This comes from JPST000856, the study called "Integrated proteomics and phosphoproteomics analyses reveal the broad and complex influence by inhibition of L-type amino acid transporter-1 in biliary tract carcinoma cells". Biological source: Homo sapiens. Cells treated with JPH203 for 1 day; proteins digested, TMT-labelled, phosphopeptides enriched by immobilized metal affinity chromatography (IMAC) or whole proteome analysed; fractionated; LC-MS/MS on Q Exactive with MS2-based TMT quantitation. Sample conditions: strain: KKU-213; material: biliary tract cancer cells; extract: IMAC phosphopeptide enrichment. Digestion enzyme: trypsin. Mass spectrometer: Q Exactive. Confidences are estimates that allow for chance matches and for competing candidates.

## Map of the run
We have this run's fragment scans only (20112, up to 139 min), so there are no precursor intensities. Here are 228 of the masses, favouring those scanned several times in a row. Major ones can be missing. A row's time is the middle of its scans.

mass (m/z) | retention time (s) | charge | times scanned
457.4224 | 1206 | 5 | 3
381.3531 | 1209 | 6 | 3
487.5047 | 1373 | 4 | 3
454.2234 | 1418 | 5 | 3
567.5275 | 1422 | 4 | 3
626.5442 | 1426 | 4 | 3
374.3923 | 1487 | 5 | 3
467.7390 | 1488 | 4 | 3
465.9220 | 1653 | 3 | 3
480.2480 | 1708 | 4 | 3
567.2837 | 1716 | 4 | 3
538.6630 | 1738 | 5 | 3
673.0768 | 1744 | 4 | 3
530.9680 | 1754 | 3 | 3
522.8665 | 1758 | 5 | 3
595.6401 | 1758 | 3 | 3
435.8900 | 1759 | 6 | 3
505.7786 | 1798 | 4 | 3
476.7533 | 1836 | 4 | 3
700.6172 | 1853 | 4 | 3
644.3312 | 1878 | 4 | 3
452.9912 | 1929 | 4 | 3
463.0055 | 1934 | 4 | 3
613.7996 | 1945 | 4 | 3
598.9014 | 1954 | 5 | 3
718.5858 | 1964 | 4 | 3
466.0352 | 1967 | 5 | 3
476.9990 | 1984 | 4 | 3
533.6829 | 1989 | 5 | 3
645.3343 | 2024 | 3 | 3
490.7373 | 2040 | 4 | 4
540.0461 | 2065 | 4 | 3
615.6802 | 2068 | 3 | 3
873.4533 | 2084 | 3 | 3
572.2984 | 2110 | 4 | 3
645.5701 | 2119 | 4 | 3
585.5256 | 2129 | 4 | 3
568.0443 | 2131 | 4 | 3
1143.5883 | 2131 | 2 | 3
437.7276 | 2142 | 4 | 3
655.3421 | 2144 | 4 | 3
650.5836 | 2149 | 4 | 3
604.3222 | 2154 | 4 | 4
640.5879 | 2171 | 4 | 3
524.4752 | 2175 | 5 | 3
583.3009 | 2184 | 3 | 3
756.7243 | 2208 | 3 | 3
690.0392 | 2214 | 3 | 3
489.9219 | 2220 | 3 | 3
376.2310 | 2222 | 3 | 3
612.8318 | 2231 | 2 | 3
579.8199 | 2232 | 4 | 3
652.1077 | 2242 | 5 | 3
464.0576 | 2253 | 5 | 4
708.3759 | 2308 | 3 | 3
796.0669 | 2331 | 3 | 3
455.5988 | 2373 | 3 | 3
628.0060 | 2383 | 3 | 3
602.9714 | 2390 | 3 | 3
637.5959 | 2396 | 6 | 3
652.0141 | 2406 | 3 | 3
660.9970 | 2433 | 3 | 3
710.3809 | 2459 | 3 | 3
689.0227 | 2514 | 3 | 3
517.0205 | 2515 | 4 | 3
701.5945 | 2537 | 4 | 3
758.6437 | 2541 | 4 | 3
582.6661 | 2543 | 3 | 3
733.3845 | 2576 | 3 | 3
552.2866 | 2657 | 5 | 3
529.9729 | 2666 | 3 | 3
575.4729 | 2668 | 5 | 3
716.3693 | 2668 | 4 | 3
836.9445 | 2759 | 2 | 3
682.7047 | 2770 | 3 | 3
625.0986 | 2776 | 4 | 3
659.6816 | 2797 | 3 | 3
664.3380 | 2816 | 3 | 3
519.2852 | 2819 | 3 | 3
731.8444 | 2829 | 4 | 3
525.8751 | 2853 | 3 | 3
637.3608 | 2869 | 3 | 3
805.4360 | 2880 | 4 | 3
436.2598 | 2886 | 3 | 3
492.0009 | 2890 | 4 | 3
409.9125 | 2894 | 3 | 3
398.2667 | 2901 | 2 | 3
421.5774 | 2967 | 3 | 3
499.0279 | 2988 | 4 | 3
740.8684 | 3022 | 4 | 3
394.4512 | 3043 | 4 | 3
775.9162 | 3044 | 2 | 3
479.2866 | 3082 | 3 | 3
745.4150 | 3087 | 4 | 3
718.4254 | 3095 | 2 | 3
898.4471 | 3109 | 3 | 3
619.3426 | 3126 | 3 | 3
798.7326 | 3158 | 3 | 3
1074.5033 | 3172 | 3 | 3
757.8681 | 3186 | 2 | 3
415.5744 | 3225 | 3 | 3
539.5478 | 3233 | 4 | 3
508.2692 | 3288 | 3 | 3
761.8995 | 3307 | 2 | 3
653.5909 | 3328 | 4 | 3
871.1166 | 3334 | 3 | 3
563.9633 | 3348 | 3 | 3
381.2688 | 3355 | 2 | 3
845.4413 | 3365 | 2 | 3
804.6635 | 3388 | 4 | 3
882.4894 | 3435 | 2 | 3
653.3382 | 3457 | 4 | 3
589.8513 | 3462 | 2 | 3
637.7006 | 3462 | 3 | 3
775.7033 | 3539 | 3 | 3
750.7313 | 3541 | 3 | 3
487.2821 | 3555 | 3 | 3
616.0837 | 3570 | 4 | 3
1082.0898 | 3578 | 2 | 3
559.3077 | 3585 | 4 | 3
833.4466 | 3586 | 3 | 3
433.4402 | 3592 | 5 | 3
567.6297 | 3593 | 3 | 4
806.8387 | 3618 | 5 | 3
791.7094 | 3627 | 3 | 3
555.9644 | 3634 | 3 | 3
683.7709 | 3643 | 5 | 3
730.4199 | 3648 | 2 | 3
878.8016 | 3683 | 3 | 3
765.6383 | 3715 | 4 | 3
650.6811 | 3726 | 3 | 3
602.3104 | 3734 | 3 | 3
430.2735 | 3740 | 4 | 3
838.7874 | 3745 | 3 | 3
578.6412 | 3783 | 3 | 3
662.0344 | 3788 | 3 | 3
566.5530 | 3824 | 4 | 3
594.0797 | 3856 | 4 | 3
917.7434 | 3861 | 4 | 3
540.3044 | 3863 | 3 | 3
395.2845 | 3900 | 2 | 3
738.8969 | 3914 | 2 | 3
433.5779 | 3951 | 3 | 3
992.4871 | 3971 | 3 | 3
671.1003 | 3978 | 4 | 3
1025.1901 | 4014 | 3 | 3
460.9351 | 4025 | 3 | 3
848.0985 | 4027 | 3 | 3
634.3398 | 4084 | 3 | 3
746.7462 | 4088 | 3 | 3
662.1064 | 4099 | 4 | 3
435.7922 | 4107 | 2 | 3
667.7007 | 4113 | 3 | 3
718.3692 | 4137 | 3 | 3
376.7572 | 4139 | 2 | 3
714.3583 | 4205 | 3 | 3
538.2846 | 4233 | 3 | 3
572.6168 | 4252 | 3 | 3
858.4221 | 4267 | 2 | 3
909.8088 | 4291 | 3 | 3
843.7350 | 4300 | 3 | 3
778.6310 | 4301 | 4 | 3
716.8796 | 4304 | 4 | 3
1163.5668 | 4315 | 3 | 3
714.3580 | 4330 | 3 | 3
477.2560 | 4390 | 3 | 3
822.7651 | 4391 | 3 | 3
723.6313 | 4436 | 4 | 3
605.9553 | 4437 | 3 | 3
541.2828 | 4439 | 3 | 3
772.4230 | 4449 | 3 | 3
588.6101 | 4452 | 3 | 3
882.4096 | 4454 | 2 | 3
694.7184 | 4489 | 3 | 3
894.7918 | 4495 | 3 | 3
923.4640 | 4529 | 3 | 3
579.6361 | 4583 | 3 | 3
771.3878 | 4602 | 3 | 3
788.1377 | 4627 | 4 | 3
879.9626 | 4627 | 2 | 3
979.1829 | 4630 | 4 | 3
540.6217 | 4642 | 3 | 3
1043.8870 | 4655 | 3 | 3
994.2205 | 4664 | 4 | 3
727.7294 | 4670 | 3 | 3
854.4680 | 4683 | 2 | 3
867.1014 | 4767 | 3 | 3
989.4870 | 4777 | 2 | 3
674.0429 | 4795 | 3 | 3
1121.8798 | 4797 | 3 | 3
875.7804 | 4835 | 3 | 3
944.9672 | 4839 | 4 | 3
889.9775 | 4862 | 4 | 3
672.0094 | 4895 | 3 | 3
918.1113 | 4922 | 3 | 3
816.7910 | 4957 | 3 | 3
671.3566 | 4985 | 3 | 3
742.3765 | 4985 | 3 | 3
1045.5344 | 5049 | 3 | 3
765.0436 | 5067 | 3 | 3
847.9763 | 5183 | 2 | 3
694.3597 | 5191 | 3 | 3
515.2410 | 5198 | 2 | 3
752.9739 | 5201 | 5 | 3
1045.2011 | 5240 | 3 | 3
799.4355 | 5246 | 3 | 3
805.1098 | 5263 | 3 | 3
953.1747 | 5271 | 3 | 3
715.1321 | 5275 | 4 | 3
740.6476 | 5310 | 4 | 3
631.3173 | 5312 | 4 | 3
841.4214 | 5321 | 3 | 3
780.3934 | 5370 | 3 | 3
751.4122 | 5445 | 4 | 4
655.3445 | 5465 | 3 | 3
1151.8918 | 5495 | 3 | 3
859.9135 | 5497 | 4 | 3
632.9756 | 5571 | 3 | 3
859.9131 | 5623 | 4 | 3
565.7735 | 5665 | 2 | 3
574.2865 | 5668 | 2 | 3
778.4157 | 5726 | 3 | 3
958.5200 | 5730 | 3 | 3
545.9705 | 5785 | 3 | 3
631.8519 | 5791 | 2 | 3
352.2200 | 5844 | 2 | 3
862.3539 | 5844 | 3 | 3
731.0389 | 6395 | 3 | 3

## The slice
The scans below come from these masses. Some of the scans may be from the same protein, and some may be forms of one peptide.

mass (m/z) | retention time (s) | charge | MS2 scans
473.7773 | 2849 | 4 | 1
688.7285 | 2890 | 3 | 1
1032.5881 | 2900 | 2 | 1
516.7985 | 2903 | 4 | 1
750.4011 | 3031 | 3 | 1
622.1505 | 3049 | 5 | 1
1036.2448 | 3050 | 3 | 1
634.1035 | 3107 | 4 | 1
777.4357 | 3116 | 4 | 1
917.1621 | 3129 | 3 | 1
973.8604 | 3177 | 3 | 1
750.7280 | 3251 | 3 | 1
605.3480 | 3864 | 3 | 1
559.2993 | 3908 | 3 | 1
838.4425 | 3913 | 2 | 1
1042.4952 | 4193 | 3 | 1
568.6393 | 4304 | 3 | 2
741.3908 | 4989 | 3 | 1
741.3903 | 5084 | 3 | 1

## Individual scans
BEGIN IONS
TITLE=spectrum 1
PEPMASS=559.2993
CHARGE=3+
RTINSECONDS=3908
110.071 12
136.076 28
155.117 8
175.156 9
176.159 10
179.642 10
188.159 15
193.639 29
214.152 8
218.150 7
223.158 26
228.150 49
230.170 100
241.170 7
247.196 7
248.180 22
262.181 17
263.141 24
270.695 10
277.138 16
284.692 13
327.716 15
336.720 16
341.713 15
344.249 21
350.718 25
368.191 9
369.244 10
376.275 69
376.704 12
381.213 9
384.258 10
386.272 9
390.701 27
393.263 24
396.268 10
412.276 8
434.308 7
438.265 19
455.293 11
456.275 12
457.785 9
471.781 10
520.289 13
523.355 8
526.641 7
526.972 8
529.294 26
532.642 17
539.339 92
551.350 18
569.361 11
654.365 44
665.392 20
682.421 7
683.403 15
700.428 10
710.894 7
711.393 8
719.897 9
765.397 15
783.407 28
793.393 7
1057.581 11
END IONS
Annotated peaks: imm Y at 136.076, b1++ at 193.639, b2-H3PO4++ at 228.150, cleaved tag at 230.170, b2++ at 277.138, b3-H3PO4++ at 284.692, b4-H3PO4++ at 341.713, y1 at 376.275, b1 at 386.272, b4++ at 390.701, b2-H3PO4 at 455.293, b7-H3PO4++ at 520.289, parent-H3PO4+++ at 526.641, parent-H3PO4+++ M+1 at 526.972, y2 at 539.339, y3 at 654.365, b4-H3PO4 at 682.421, y4-H2O at 765.397, y4 at 783.407
Ranked matches: {"(tmt)-RS(ph)LNLEDYK(tmt)": "almost certain"}

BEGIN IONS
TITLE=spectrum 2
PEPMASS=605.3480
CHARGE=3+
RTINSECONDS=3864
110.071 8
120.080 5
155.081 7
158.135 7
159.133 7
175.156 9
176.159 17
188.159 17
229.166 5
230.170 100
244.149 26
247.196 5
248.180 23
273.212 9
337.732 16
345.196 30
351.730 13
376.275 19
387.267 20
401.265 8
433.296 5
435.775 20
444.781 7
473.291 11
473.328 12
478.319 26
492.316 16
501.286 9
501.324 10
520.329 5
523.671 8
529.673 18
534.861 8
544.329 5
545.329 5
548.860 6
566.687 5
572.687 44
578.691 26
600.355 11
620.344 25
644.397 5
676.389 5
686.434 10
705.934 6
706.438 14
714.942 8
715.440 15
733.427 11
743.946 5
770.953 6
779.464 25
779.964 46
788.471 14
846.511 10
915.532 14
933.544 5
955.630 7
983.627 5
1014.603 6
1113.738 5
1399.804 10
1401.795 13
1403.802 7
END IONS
Annotated peaks: cleaved tag at 230.170, b1 at 345.196, b2++ at 351.730, b3++ at 401.265, b4-H3PO4++ at 435.775, b5-H3PO4++ at 492.316, b6-H3PO4++ at 548.860, parent-H3PO4+++ at 572.687, y3 at 620.344, y8-H3PO4++ at 686.434, y4 at 733.427, y5 at 846.511, y6-H3PO4 at 915.532, b5-H3PO4 at 983.627, y7-H3PO4 at 1014.603
Ranked matches: {"(tmt)-DK(tmt)VS(ph)LIK(tmt)DE": "almost certain"}

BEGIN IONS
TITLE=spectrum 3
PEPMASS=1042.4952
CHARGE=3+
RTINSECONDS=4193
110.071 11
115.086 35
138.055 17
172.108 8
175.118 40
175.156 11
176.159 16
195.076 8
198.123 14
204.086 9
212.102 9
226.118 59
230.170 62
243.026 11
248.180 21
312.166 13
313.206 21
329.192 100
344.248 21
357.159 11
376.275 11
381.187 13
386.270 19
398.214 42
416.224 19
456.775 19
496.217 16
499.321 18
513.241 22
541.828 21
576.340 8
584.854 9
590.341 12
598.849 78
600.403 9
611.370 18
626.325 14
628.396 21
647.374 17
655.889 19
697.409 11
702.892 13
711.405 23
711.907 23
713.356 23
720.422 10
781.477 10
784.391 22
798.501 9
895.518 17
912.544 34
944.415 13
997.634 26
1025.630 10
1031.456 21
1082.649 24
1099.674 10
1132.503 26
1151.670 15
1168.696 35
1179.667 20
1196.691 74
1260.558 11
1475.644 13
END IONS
Annotated peaks: y1 at 175.118, internal PQ-CO at 198.123, internal NP at 212.102, internal PQ at 226.118, cleaved tag at 230.170, y3-NH3 at 312.166, y3 at 329.192, internal PQM at 357.159, b1 at 386.270, y4-H3PO4 at 398.214, b6++ at 456.775, y5-H3PO4 at 513.241, b8++ at 541.828, b9-NH3++ at 590.341, b9++ at 598.849, a3 at 600.403, b3-NH3 at 611.370, y6-H3PO4 at 626.325, b3 at 628.396, b10++ at 647.374, b11-NH3++ at 702.892, b11++ at 711.405, b11++ M+1 at 711.907, y7-H3PO4 at 713.356, b5-NH3 at 781.477, y8-H3PO4 at 784.391, b5 at 798.501, b6-NH3 at 895.518, b6 at 912.544, y9-H3PO4 at 944.415, a7 at 997.634, b7 at 1025.630, y10-H3PO4 at 1031.456, b8 at 1082.649, y11-H3PO4 at 1132.503, a9 at 1168.696, b9-NH3 at 1179.667, b9 at 1196.691, y12-H3PO4 at 1260.558, y14-H3PO4 at 1475.644
Ranked matches: {"(tmt)-RLELGNLGNPQMSQQTSC(cam)ASLDS(ph)PGR": "almost certain"}

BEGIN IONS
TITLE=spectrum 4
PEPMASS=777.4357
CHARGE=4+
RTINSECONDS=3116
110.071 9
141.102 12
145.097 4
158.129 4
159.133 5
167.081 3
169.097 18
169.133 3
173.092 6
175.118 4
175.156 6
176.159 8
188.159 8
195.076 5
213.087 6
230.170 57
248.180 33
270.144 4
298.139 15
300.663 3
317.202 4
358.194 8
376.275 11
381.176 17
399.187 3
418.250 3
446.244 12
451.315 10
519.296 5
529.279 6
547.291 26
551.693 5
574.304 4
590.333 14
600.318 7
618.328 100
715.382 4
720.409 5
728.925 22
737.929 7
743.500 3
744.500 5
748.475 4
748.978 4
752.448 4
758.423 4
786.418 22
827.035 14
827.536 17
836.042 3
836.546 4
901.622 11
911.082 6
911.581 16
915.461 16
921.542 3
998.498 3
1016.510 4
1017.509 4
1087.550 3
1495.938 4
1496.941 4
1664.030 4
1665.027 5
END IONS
Annotated peaks: internal AP-CO at 141.102, internal TA-CO at 145.097, internal AP at 169.097, internal TA at 173.092, cleaved tag at 230.170, internal TAP at 270.144, internal PAE at 298.139, b1 at 317.202, y1 at 376.275, internal ETAP at 399.187, a2 at 418.250, b2 at 446.244, y4++ at 451.315, a3 at 519.296, b3-H2O at 529.279, b3 at 547.291, a4 at 590.333, b4-H2O at 600.318, b4 at 618.328, b5 at 715.382, a6 at 758.423, b6 at 786.418, y9-H3PO4++ at 827.035, y9-H3PO4++ M+1 at 827.536, y4 at 901.622, y11-H3PO4++ at 911.082, b7 at 915.461, b8-H2O at 998.498, b8 at 1016.510, b8 M+1 at 1017.509, b9 at 1087.550
Ranked matches: {"(tmt)-SETAPAETATPAPVEK(tmt)S(ph)PAK(tmt)K(tmt)": "highly likely", "(tmt)-SETAPAETAT(ph)PAPVEK(tmt)SPAK(tmt)K(tmt)": "less likely"}

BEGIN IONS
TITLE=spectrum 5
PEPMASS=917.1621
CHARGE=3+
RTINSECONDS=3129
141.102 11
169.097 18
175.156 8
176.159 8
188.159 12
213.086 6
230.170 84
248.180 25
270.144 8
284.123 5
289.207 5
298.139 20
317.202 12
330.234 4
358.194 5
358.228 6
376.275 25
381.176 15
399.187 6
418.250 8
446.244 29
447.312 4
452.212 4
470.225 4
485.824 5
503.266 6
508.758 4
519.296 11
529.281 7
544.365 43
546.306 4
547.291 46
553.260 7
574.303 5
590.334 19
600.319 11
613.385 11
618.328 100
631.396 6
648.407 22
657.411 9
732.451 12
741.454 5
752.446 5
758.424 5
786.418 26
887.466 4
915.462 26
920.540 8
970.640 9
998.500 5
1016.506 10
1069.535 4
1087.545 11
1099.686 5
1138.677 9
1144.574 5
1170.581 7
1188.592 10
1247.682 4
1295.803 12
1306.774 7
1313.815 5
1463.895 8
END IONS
Compared with scan 4, the neutral mass is about 357.25 Da lighter. Shared peaks include scan 4's b2, b3, b4, b6, b7, b8, b9 and y1. Shifted by that mass: that scan's y4 to 544.365 (y3 here).
Annotated peaks: internal AP-CO at 141.102, internal AP at 169.097, cleaved tag at 230.170, internal TAP at 270.144, a1 at 289.207, internal PAE at 298.139, b1 at 317.202, y1 at 376.275, internal ETAP at 399.187, a2 at 418.250, b2 at 446.244, y2 at 447.312, internal PAETA at 470.225, y5-H3PO4++ at 485.824, a3 at 519.296, b3-H2O at 529.281, y3 at 544.365, b3 at 547.291, y6-H2O++ at 590.334, b4-H2O at 600.319, y4-H3PO4 at 613.385, b4 at 618.328, y8-H3PO4++ at 648.407, y10-H3PO4++ at 732.451, a6 at 758.424, b6 at 786.418, a7 at 887.466, b7 at 915.462, y5-H3PO4 at 970.640, b8-H2O at 998.500, b8 at 1016.506, b9-H2O at 1069.535, b9 at 1087.545, y6-H3PO4 at 1099.686, b10-H2O at 1170.581, b10 at 1188.592, y8-H3PO4 at 1295.803, y10-H3PO4 at 1463.895
Ranked matches: {"(tmt)-SETAPAETATPAPVEK(tmt)S(ph)PAK(tmt)": "almost certain"}

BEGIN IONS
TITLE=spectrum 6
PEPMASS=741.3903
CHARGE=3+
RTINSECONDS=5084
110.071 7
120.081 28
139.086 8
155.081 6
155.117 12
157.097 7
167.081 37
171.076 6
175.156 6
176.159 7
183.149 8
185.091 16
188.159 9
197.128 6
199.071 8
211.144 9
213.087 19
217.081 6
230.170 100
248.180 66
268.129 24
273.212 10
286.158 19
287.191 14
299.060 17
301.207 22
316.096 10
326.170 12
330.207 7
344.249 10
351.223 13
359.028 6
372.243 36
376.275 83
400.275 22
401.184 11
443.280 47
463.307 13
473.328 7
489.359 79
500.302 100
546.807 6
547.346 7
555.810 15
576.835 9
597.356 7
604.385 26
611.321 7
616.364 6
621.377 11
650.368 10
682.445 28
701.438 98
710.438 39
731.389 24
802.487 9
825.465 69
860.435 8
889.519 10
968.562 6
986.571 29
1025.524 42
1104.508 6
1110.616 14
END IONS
Annotated peaks: internal GP at 155.081, internal PS-CO at 157.097, internal PS-H2O at 167.081, internal PL-CO at 183.149, internal PS at 185.091, internal PL at 211.144, internal PD at 213.087, cleaved tag at 230.170, a1 at 273.212, b1 at 301.207, internal PLD at 326.170, a2 at 344.249, y4++ at 351.223, b2 at 372.243, y1 at 376.275, b3 at 443.280, y2 at 489.359, b4 at 500.302, b5 at 597.356, y3 at 604.385, a6 at 682.445, y4 at 701.438, b6 at 710.438, y5 at 802.487, b7 at 825.465, y6 at 889.519, y7-H2O at 968.562, y7 at 986.571, b9-H3PO4 at 1025.524
Ranked matches: {"(tmt)-AAAGPLDMS(ph)LPSTPDIK(tmt)": "almost certain"}

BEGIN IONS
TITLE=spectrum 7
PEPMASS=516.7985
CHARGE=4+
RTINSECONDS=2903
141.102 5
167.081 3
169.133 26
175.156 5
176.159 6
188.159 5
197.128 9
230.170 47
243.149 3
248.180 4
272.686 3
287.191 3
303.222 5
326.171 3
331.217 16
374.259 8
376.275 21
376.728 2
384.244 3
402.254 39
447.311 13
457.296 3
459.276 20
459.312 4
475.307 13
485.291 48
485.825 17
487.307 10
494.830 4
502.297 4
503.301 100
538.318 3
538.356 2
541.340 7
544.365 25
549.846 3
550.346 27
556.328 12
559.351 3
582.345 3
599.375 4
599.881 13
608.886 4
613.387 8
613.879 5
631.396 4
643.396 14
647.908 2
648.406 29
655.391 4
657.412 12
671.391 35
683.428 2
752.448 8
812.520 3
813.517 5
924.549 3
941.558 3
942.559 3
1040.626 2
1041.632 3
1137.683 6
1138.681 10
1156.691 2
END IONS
Compared with scan 5, the neutral mass is about 685.30 Da lighter. Recurring here: that scan's y1, y2 and y3. Shifted by that mass: that scan's b9 to 402.254 (b2 here), b10 to 503.301 (b3 here).
Annotated peaks: internal PV-CO at 169.133, internal PV at 197.128, cleaved tag at 230.170, y3++ at 272.686, a1 at 303.222, internal PVE at 326.171, b1 at 331.217, a2 at 374.259, y1 at 376.275, b2-H2O at 384.244, b2 at 402.254, y2 at 447.311, internal EK(tmt)-CO at 459.312, a3 at 475.307, b3-H2O at 485.291, y5-H3PO4++ at 485.825, internal EK(tmt) at 487.307, b3 at 503.301, y3 at 544.365, y6-H3PO4++ at 550.346, b4-H2O at 582.345, y7-H3PO4++ at 599.881, y4-H3PO4 at 613.387, a5 at 643.396, y8-H3PO4++ at 648.406, b5 at 671.391, internal PVEK(tmt) at 683.428
Ranked matches: {"(tmt)-TATPAPVEK(tmt)S(ph)PAK(tmt)": "highly likely"}

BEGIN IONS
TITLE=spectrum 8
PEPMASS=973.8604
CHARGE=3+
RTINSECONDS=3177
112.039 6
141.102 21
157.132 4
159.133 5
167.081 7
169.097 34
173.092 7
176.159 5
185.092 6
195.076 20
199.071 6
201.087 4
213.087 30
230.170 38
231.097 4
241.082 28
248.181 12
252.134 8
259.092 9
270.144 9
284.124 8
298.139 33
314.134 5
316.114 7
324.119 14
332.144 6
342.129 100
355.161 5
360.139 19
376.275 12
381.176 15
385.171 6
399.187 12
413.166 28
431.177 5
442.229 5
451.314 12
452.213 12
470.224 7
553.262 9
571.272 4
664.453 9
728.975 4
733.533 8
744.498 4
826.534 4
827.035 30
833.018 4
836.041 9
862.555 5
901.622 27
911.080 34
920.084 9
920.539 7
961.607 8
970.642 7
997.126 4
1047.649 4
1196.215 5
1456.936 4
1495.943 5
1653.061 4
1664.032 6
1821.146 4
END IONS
Against scan 4, the neutral mass is about 187.15 Da lighter. The peaks in common include that scan's y1, y4 and y4++. Shifted by that mass: scan 4's b2 to 259.092, b3 to 360.139, b4 to 431.177.
Annotated peaks: internal AP-CO at 141.102, internal AP at 169.097, internal TA at 173.092, internal AE at 201.087, cleaved tag at 230.170, a2 at 231.097, b2-H2O at 241.082, internal TAP-H2O at 252.134, b2 at 259.092, internal TAP at 270.144, internal PAE at 298.139, a3 at 332.144, b3-H2O at 342.129, b3 at 360.139, y1 at 376.275, internal ETAP at 399.187, b4-H2O at 413.166, b4 at 431.177, y4++ at 451.314, internal PAETA at 470.224, internal PAETAT at 571.272, y6-H3PO4++ at 664.453, y7-H3PO4++ at 728.975, y2 at 733.533, y9-H3PO4++ at 827.035, y10-H3PO4++ at 862.555, y4 at 901.622, y11-H3PO4++ at 911.080, y12-H3PO4++ at 961.607, y5-H3PO4 at 970.642, y13-H3PO4++ at 997.126, y14-H3PO4++ at 1047.649, y17-H3PO4++ at 1196.215, y7-H3PO4 at 1456.936, y9-H3PO4 at 1653.061, y11-H3PO4 at 1821.146
Ranked matches: {"(ac)-SETAPAETATPAPVEK(tmt)S(ph)PAK(tmt)K(tmt)": "almost certain"}

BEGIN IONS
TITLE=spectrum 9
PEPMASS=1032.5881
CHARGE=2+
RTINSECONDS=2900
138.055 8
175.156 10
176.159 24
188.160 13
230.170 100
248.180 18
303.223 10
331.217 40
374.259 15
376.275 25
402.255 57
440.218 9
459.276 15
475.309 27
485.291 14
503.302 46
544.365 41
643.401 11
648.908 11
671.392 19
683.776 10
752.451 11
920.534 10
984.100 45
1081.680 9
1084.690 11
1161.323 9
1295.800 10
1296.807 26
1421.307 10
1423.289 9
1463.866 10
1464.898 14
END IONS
The same neutral mass as scan 7, in a different charge state and at about the same time. Shared peaks include that scan's b1, b2, b3, b5, y1 and y3.
Annotated peaks: cleaved tag at 230.170, a1 at 303.223, b1 at 331.217, a2 at 374.259, y1 at 376.275, b2 at 402.255, a3 at 475.309, b3-H2O at 485.291, b3 at 503.302, y3 at 544.365, a5 at 643.401, b5 at 671.392, y8-H3PO4 at 1295.800
Ranked matches: {"(tmt)-TATPAPVEK(tmt)S(ph)PAK(tmt)": "almost certain"}

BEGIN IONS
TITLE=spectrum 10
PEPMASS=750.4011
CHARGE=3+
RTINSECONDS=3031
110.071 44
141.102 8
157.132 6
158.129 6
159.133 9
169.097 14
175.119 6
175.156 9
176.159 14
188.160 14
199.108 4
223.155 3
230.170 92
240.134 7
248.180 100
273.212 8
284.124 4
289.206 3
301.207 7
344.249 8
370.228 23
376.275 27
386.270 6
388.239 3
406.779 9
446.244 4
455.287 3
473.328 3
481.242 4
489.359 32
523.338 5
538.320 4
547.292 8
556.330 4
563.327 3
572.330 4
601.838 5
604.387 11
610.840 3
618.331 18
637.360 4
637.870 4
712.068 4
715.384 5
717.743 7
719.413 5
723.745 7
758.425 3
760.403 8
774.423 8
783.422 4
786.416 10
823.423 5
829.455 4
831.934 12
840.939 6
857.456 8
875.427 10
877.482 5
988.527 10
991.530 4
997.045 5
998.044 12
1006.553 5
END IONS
Annotated peaks: cleaved tag at 230.170, y1 at 376.275, b1 at 386.270, b3-H3PO4++ at 406.779, y2 at 489.359, y3 at 604.387, b7-H3PO4++ at 637.870, parent-H3PO4+++ at 717.743, y4 at 719.413, b10-H3PO4++ at 774.423, b11-H3PO4++ at 831.934, y6 at 877.482, y7 at 991.530, b4-H2O at 1006.553
Ranked matches: {"(tmt)-RK(tmt)S(ph)NFSNSADDIK(tmt)": "highly likely", "(tmt)-RK(tmt)SNFS(ph)NSADDIK(tmt)": "less likely"}

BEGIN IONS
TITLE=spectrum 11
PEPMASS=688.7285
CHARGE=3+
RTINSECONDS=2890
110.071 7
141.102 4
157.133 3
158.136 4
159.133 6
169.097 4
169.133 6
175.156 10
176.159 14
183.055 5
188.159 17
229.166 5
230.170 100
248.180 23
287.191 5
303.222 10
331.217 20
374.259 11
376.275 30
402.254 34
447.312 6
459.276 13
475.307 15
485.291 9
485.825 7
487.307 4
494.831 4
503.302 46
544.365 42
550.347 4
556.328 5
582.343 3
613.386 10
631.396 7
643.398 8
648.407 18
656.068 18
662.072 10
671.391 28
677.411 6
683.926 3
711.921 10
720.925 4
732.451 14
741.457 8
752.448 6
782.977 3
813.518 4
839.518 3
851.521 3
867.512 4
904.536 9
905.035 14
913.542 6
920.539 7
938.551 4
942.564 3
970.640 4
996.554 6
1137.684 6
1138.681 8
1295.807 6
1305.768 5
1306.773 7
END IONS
Same neutral mass as scan 7, at another charge and at about the same time. Shared peaks include scan 7's b1, b2, b3, b5, y1, y2 and y3.
Annotated peaks: internal PA-CO at 141.102, internal PA at 169.097, cleaved tag at 230.170, a1 at 303.222, b1 at 331.217, a2 at 374.259, y1 at 376.275, b2 at 402.254, y2 at 447.312, a3 at 475.307, b3-H2O at 485.291, y5-H3PO4++ at 485.825, internal EK(tmt) at 487.307, b3 at 503.302, y3 at 544.365, y6-H3PO4++ at 550.347, b4-H2O at 582.343, y4-H3PO4 at 613.386, a5 at 643.398, y8-H3PO4++ at 648.407, parent-H3PO4+++ at 656.068, b5 at 671.391, b9++ at 677.411, y9-H3PO4++ at 683.926, b10-H3PO4++ at 711.921, y10-H3PO4++ at 732.451, y11-H3PO4++ at 782.977, a7 at 839.518, internal PAPVEK(tmt) at 851.521, b7 at 867.512, y5-H3PO4 at 970.640, b8 at 996.554, y8-H3PO4 at 1295.807
Ranked matches: {"(tmt)-TATPAPVEK(tmt)S(ph)PAK(tmt)": "almost certain"}

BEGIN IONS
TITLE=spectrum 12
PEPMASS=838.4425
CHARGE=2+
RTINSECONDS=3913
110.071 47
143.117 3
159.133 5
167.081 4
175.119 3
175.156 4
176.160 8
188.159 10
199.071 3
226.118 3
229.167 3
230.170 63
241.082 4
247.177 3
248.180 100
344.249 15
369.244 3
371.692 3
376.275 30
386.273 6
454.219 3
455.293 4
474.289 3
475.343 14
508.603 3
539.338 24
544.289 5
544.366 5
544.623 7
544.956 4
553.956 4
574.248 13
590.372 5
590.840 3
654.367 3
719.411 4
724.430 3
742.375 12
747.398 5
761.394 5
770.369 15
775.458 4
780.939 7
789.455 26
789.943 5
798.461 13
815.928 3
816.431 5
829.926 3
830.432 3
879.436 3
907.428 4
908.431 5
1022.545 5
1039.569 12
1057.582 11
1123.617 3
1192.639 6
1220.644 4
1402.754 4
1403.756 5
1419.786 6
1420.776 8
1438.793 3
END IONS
The same neutral mass as scan 1, in a different charge state and at about the same time. The peaks in common include that scan's b1, y1, y2 and y3.
Annotated peaks: cleaved tag at 230.170, y1 at 376.275, b1 at 386.273, b2-H3PO4 at 455.293, y2 at 539.338, y3 at 654.367, parent-H3PO4++ at 789.455, parent-NH3++ at 829.926, parent-NH3++ M+1 at 830.432, b7-H3PO4 at 1039.569, y7 at 1123.617, y8-H3PO4 at 1192.639
Ranked matches: {"(tmt)-RS(ph)LNLEDYK(tmt)": "almost certain"}

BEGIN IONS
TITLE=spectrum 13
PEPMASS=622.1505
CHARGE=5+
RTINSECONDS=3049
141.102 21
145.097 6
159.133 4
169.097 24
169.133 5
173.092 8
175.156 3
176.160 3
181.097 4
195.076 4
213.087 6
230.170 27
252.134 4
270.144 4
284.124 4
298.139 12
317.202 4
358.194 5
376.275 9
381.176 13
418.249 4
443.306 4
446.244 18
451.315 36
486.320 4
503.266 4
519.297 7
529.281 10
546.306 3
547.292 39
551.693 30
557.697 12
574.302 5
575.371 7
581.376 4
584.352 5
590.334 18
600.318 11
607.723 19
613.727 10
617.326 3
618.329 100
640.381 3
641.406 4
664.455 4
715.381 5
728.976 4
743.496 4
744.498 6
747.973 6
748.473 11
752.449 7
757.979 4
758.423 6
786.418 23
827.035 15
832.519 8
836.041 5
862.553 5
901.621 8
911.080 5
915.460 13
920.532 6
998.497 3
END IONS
Same neutral mass as scan 4, in a different charge state. Recurring here: scan 4's b3, b4, b5, b6, b7, y1, y4 and y4++.
Annotated peaks: internal AP-CO at 141.102, internal TA-CO at 145.097, internal AP at 169.097, internal TA at 173.092, cleaved tag at 230.170, internal TAP-H2O at 252.134, internal TAP at 270.144, internal PAE at 298.139, b1 at 317.202, y1 at 376.275, a2 at 418.249, b2 at 446.244, y4++ at 451.315, a3 at 519.297, b3-H2O at 529.281, b3 at 547.292, y9+++ at 584.352, a4 at 590.334, b4-H2O at 600.318, b4 at 618.329, y11+++ at 640.381, y6-H3PO4++ at 664.455, b5 at 715.381, y7-H3PO4++ at 728.976, a6 at 758.423, b6 at 786.418, y9-H3PO4++ at 827.035, y10-H3PO4++ at 862.553, y4 at 901.621, y11-H3PO4++ at 911.080, b7 at 915.460, b8-H2O at 998.497
Ranked matches: {"(tmt)-SETAPAETATPAPVEK(tmt)S(ph)PAK(tmt)K(tmt)": "almost certain"}

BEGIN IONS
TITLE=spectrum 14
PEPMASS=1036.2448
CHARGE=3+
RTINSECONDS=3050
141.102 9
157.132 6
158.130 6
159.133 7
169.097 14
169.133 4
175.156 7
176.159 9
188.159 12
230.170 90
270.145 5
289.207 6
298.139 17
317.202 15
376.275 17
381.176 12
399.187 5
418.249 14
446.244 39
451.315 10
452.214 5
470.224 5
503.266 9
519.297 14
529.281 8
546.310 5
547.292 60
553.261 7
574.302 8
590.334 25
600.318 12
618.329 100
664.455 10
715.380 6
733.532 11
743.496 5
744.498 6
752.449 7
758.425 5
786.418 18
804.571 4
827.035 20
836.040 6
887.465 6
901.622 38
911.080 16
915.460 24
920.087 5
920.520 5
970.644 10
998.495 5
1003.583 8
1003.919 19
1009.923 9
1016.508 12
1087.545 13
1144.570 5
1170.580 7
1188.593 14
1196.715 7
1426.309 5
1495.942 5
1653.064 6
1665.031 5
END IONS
Same neutral mass as scan 4, at another charge. The peaks in common include scan 4's b5, b6, b7, b8, b9, y1, y4 and y4++.
Annotated peaks: internal AP-CO at 141.102, internal AP at 169.097, cleaved tag at 230.170, internal TAP at 270.145, a1 at 289.207, internal PAE at 298.139, b1 at 317.202, y1 at 376.275, internal ETAP at 399.187, a2 at 418.249, b2 at 446.244, y4++ at 451.315, internal PAETA at 470.224, a3 at 519.297, b3-H2O at 529.281, b3 at 547.292, a4 at 590.334, b4-H2O at 600.318, b4 at 618.329, y6-H3PO4++ at 664.455, b5 at 715.380, y2 at 733.532, a6 at 758.425, b6 at 786.418, y3 at 804.571, y9-H3PO4++ at 827.035, a7 at 887.465, y4 at 901.622, y11-H3PO4++ at 911.080, b7 at 915.460, y5-H3PO4 at 970.644, b8-H2O at 998.495, parent-H3PO4+++ at 1003.583, parent-H3PO4+++ M+1 at 1003.919, b8 at 1016.508, b9 at 1087.545, b10-H2O at 1170.580, b10 at 1188.593, y9-H3PO4 at 1653.064
Ranked matches: {"(tmt)-SETAPAETATPAPVEK(tmt)S(ph)PAK(tmt)K(tmt)": "almost certain"}

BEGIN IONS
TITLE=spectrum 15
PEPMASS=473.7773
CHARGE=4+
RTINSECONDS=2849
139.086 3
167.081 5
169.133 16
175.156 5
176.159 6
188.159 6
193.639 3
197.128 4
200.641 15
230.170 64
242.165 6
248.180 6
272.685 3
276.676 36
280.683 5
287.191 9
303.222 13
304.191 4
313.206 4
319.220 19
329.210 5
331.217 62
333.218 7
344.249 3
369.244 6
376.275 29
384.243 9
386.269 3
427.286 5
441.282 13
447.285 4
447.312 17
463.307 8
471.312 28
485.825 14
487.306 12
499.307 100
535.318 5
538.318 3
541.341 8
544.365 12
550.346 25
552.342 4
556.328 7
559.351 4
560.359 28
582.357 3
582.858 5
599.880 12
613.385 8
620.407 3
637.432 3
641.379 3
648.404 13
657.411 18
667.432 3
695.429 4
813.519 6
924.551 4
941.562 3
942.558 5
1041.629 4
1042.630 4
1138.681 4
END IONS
Against scan 9, this peptide measures about 172.08 Da lighter. Shared peaks include that scan's b1, y1 and y3. Shifted by that mass: that scan's b5 to 499.307 (b3 here).
Annotated peaks: internal PV-CO at 169.133, internal PV at 197.128, cleaved tag at 230.170, y3++ at 272.685, a1 at 303.222, b1 at 331.217, y1 at 376.275, y2 at 447.312, a3 at 471.312, y5-H3PO4++ at 485.825, internal EK(tmt) at 487.306, b3 at 499.307, y3 at 544.365, y6-H3PO4++ at 550.346, b7-H2O++ at 582.357, b7-NH3++ at 582.858, y7-H3PO4++ at 599.880, y4-H3PO4 at 613.385, y8-H3PO4++ at 648.404, a5 at 667.432, b5 at 695.429
Ranked matches: {"(tmt)-TPAPVEK(tmt)S(ph)PAK(tmt)": "almost certain"}

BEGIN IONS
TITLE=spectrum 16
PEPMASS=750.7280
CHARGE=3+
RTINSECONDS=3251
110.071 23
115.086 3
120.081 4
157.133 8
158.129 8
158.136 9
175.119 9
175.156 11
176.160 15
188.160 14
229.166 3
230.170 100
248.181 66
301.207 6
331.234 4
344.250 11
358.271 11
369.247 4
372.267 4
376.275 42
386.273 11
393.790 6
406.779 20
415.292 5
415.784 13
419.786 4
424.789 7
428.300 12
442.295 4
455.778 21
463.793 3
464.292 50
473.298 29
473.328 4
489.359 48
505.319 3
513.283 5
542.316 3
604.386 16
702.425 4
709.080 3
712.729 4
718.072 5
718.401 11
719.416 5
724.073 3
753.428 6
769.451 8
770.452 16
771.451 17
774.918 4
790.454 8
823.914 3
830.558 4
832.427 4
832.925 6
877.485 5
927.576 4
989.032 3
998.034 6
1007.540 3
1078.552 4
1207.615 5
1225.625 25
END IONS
Compared with scan 10, this peptide measures about 0.98 Da heavier. The peaks in common include scan 10's b1, y1, y2, y3, y4 and y6.
Annotated peaks: imm F at 120.081, cleaved tag at 230.170, a1 at 358.271, b2++ at 372.267, y1 at 376.275, b1 at 386.273, b3-H3PO4++ at 406.779, b4-H3PO4++ at 464.292, y2 at 489.359, b4++ at 513.283, y3 at 604.386, parent-H3PO4+++ at 718.072, parent-H3PO4+++ M+1 at 718.401, y4 at 719.416, b10-H3PO4++ at 774.918, y5 at 790.454, b10++ at 823.914, b11-H3PO4++ at 832.427, b11-H3PO4++ M+1 at 832.925, y6 at 877.485, b4-H3PO4 at 927.576, b4-H2O at 1007.540, y8 at 1078.552, y9-H2O at 1207.615, y9 at 1225.625
Ranked matches: {"(tmt)-RK(tmt)S(ph)N(deam)FSNSADDIK(tmt)": "highly likely"}

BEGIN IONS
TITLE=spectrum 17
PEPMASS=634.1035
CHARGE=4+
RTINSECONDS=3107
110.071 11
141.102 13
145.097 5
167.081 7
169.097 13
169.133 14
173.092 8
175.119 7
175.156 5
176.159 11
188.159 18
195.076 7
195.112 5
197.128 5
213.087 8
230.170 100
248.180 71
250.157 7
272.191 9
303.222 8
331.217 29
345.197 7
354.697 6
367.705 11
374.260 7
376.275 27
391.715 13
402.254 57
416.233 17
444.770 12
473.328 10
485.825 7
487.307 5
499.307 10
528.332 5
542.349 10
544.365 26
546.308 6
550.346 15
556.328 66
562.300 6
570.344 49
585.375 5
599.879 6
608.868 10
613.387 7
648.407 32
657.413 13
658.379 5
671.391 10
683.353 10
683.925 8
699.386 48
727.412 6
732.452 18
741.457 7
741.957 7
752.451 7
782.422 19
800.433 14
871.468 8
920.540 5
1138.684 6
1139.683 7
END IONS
Against scan 5, the neutral mass is about 216.08 Da lighter. The peaks in common include that scan's y1 and y3. Moved by the same mass: that scan's b3 to 331.217 (b1 here), b4 to 402.254 (b2 here), b6 to 570.344 (b4 here), b7 to 699.386 (b5 here), b8 to 800.433 (b6 here).
Annotated peaks: internal AP-CO at 141.102, internal TA-CO at 145.097, internal AP at 169.097, internal PV-CO at 169.133, internal TA at 173.092, internal PV at 197.128, cleaved tag at 230.170, a1 at 303.222, b1 at 331.217, a2 at 374.260, y1 at 376.275, b2 at 402.254, y5-H3PO4++ at 485.825, internal EK(tmt) at 487.307, b3 at 499.307, a4 at 542.349, y3 at 544.365, y6-H3PO4++ at 550.346, b4 at 570.344, y7-H3PO4++ at 599.879, y4-H3PO4 at 613.387, y8-H3PO4++ at 648.407, a5 at 671.391, y9-H3PO4++ at 683.925, b5 at 699.386, y10-H3PO4++ at 732.452, b6-H2O at 782.422, b6 at 800.433, b7 at 871.468
Ranked matches: {"(tmt)-TAPAETATPAPVEK(tmt)S(ph)PAK(tmt)": "almost certain"}

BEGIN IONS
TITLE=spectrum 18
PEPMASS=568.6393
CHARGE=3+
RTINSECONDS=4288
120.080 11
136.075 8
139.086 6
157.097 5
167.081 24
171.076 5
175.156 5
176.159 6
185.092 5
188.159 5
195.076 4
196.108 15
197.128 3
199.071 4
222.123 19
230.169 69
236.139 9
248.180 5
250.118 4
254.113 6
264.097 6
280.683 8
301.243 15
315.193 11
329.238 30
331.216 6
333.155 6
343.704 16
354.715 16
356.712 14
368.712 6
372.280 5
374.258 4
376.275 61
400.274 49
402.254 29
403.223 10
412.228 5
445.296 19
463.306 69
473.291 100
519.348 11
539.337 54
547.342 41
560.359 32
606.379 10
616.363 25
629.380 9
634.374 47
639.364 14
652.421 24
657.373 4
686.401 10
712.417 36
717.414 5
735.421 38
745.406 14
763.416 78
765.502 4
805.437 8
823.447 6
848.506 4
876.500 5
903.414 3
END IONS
Annotated peaks: imm F at 120.080, internal PS-CO at 157.097, internal PS-H2O at 167.081, internal PS at 185.092, cleaved tag at 230.169, y3++ at 280.683, a1 at 301.243, y4-H3PO4++ at 315.193, b1 at 329.238, a2 at 372.280, y1 at 376.275, b2 at 400.274, y2-H2O at 445.296, y2 at 463.306, a3 at 519.348, b3 at 547.342, y3 at 560.359, a4 at 606.379, b4-H2O at 616.363, y4-H3PO4 at 629.380, b4 at 634.374, a5 at 735.421, b5-H2O at 745.406, b5 at 763.416, a6 at 848.506, b6 at 876.500
Ranked matches: {"(tmt)-VAFSEITS(ph)PSK(tmt)": "highly likely"}

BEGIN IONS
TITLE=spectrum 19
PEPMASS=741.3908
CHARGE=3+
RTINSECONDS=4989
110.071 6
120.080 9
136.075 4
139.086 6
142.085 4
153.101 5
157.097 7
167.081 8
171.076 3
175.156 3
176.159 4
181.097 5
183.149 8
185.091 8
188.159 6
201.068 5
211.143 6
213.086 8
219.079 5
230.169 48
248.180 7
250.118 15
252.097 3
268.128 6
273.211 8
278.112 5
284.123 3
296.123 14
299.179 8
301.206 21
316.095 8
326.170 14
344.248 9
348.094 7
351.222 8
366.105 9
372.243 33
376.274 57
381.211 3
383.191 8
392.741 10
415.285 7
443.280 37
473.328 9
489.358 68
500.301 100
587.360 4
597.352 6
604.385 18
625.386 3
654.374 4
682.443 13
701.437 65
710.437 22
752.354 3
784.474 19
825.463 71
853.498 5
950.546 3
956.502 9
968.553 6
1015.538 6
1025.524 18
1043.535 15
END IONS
The same precursor as scan 6, but 2 min earlier. A modification may sit on another residue here, which would move the fragments between the two sites. Shared peaks include that scan's b5, b6, b7, y1, y2, y3, y4 and y4++.
Annotated peaks: internal PS-CO at 157.097, internal PS-H2O at 167.081, internal PL-CO at 183.149, internal PS at 185.091, internal MS-H2O at 201.068, internal PL at 211.143, internal PD at 213.086, internal MS at 219.079, cleaved tag at 230.169, a1 at 273.211, b1 at 301.206, internal PLD at 326.170, a2 at 344.248, internal PST(ph)-H2O at 348.094, y4++ at 351.222, internal PST(ph) at 366.105, b2 at 372.243, y1 at 376.274, internal GPLD at 383.191, y5-H3PO4++ at 392.741, a3 at 415.285, b3 at 443.280, y2 at 489.358, b4 at 500.301, y3-NH3 at 587.360, b5 at 597.352, y3 at 604.385, a6 at 682.443, y4 at 701.437, b6 at 710.437, y5-H3PO4 at 784.474, b7 at 825.463, b8 at 956.502, y7-H3PO4 at 968.553, a9 at 1015.538, b9-H2O at 1025.524, b9 at 1043.535
Ranked matches: {"(tmt)-AAAGPLDMSLPST(ph)PDIK(tmt)": "highly likely"}

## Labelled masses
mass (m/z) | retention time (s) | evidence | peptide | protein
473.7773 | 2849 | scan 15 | (tmt)-TPAPVEK(tmt)S(ph)PAK(tmt) | H1-5
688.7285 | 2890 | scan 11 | (tmt)-TATPAPVEK(tmt)S(ph)PAK(tmt) | H1-5
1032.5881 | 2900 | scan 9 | (tmt)-TATPAPVEK(tmt)S(ph)PAK(tmt) | H1-5
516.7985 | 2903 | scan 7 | (tmt)-TATPAPVEK(tmt)S(ph)PAK(tmt) | H1-5
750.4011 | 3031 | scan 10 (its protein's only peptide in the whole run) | (tmt)-RK(tmt)S(ph)NFSNSADDIK(tmt) (site uncertain) | CBX5 (rests on one peptide)
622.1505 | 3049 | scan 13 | (tmt)-SETAPAETATPAPVEK(tmt)S(ph)PAK(tmt)K(tmt) | H1-5
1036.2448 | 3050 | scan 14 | (tmt)-SETAPAETATPAPVEK(tmt)S(ph)PAK(tmt)K(tmt) | H1-5
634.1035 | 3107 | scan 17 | (tmt)-TAPAETATPAPVEK(tmt)S(ph)PAK(tmt) | H1-5
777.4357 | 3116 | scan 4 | (tmt)-SETAPAETATPAPVEK(tmt)S(ph)PAK(tmt)K(tmt) (site uncertain) | H1-5
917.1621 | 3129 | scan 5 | (tmt)-SETAPAETATPAPVEK(tmt)S(ph)PAK(tmt) | H1-5
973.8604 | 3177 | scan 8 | (ac)-SETAPAETATPAPVEK(tmt)S(ph)PAK(tmt)K(tmt) | H1-5
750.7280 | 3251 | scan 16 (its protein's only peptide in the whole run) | (tmt)-RK(tmt)S(ph)N(deam)FSNSADDIK(tmt) | CBX5 (rests on one peptide)
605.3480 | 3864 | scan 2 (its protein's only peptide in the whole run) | (tmt)-DK(tmt)VS(ph)LIK(tmt)DE | STXBP3 (rests on one peptide)
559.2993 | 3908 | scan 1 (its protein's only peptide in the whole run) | (tmt)-RS(ph)LNLEDYK(tmt) | RTF1 (rests on one peptide)
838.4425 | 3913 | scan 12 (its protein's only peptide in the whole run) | (tmt)-RS(ph)LNLEDYK(tmt) | RTF1 (rests on one peptide)
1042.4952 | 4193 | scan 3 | (tmt)-RLELGNLGNPQMSQQTSC(cam)ASLDS(ph)PGR | ORC1
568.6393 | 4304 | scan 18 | (tmt)-VAFSEITS(ph)PSK(tmt) | ORC1
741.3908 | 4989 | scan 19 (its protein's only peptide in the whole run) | (tmt)-AAAGPLDMSLPST(ph)PDIK(tmt) | ATF7 (rests on one peptide)
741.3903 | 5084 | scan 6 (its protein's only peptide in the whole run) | (tmt)-AAAGPLDMS(ph)LPSTPDIK(tmt) | ATF7 (rests on one peptide)

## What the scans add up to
- Scans 3 and 18: 2 peptides of Origin recognition complex subunit 1 (ORC1, Q13415). These scans cover residues 236-261 and 266-276 of its 861 residues.
- Scans 4, 5, 7, 8, 9, 11, 13, 14, 15 and 17: 5 peptides of Histone H1.5 (H1-5, P16401). These scans cover residues 2-22 of its 226 residues.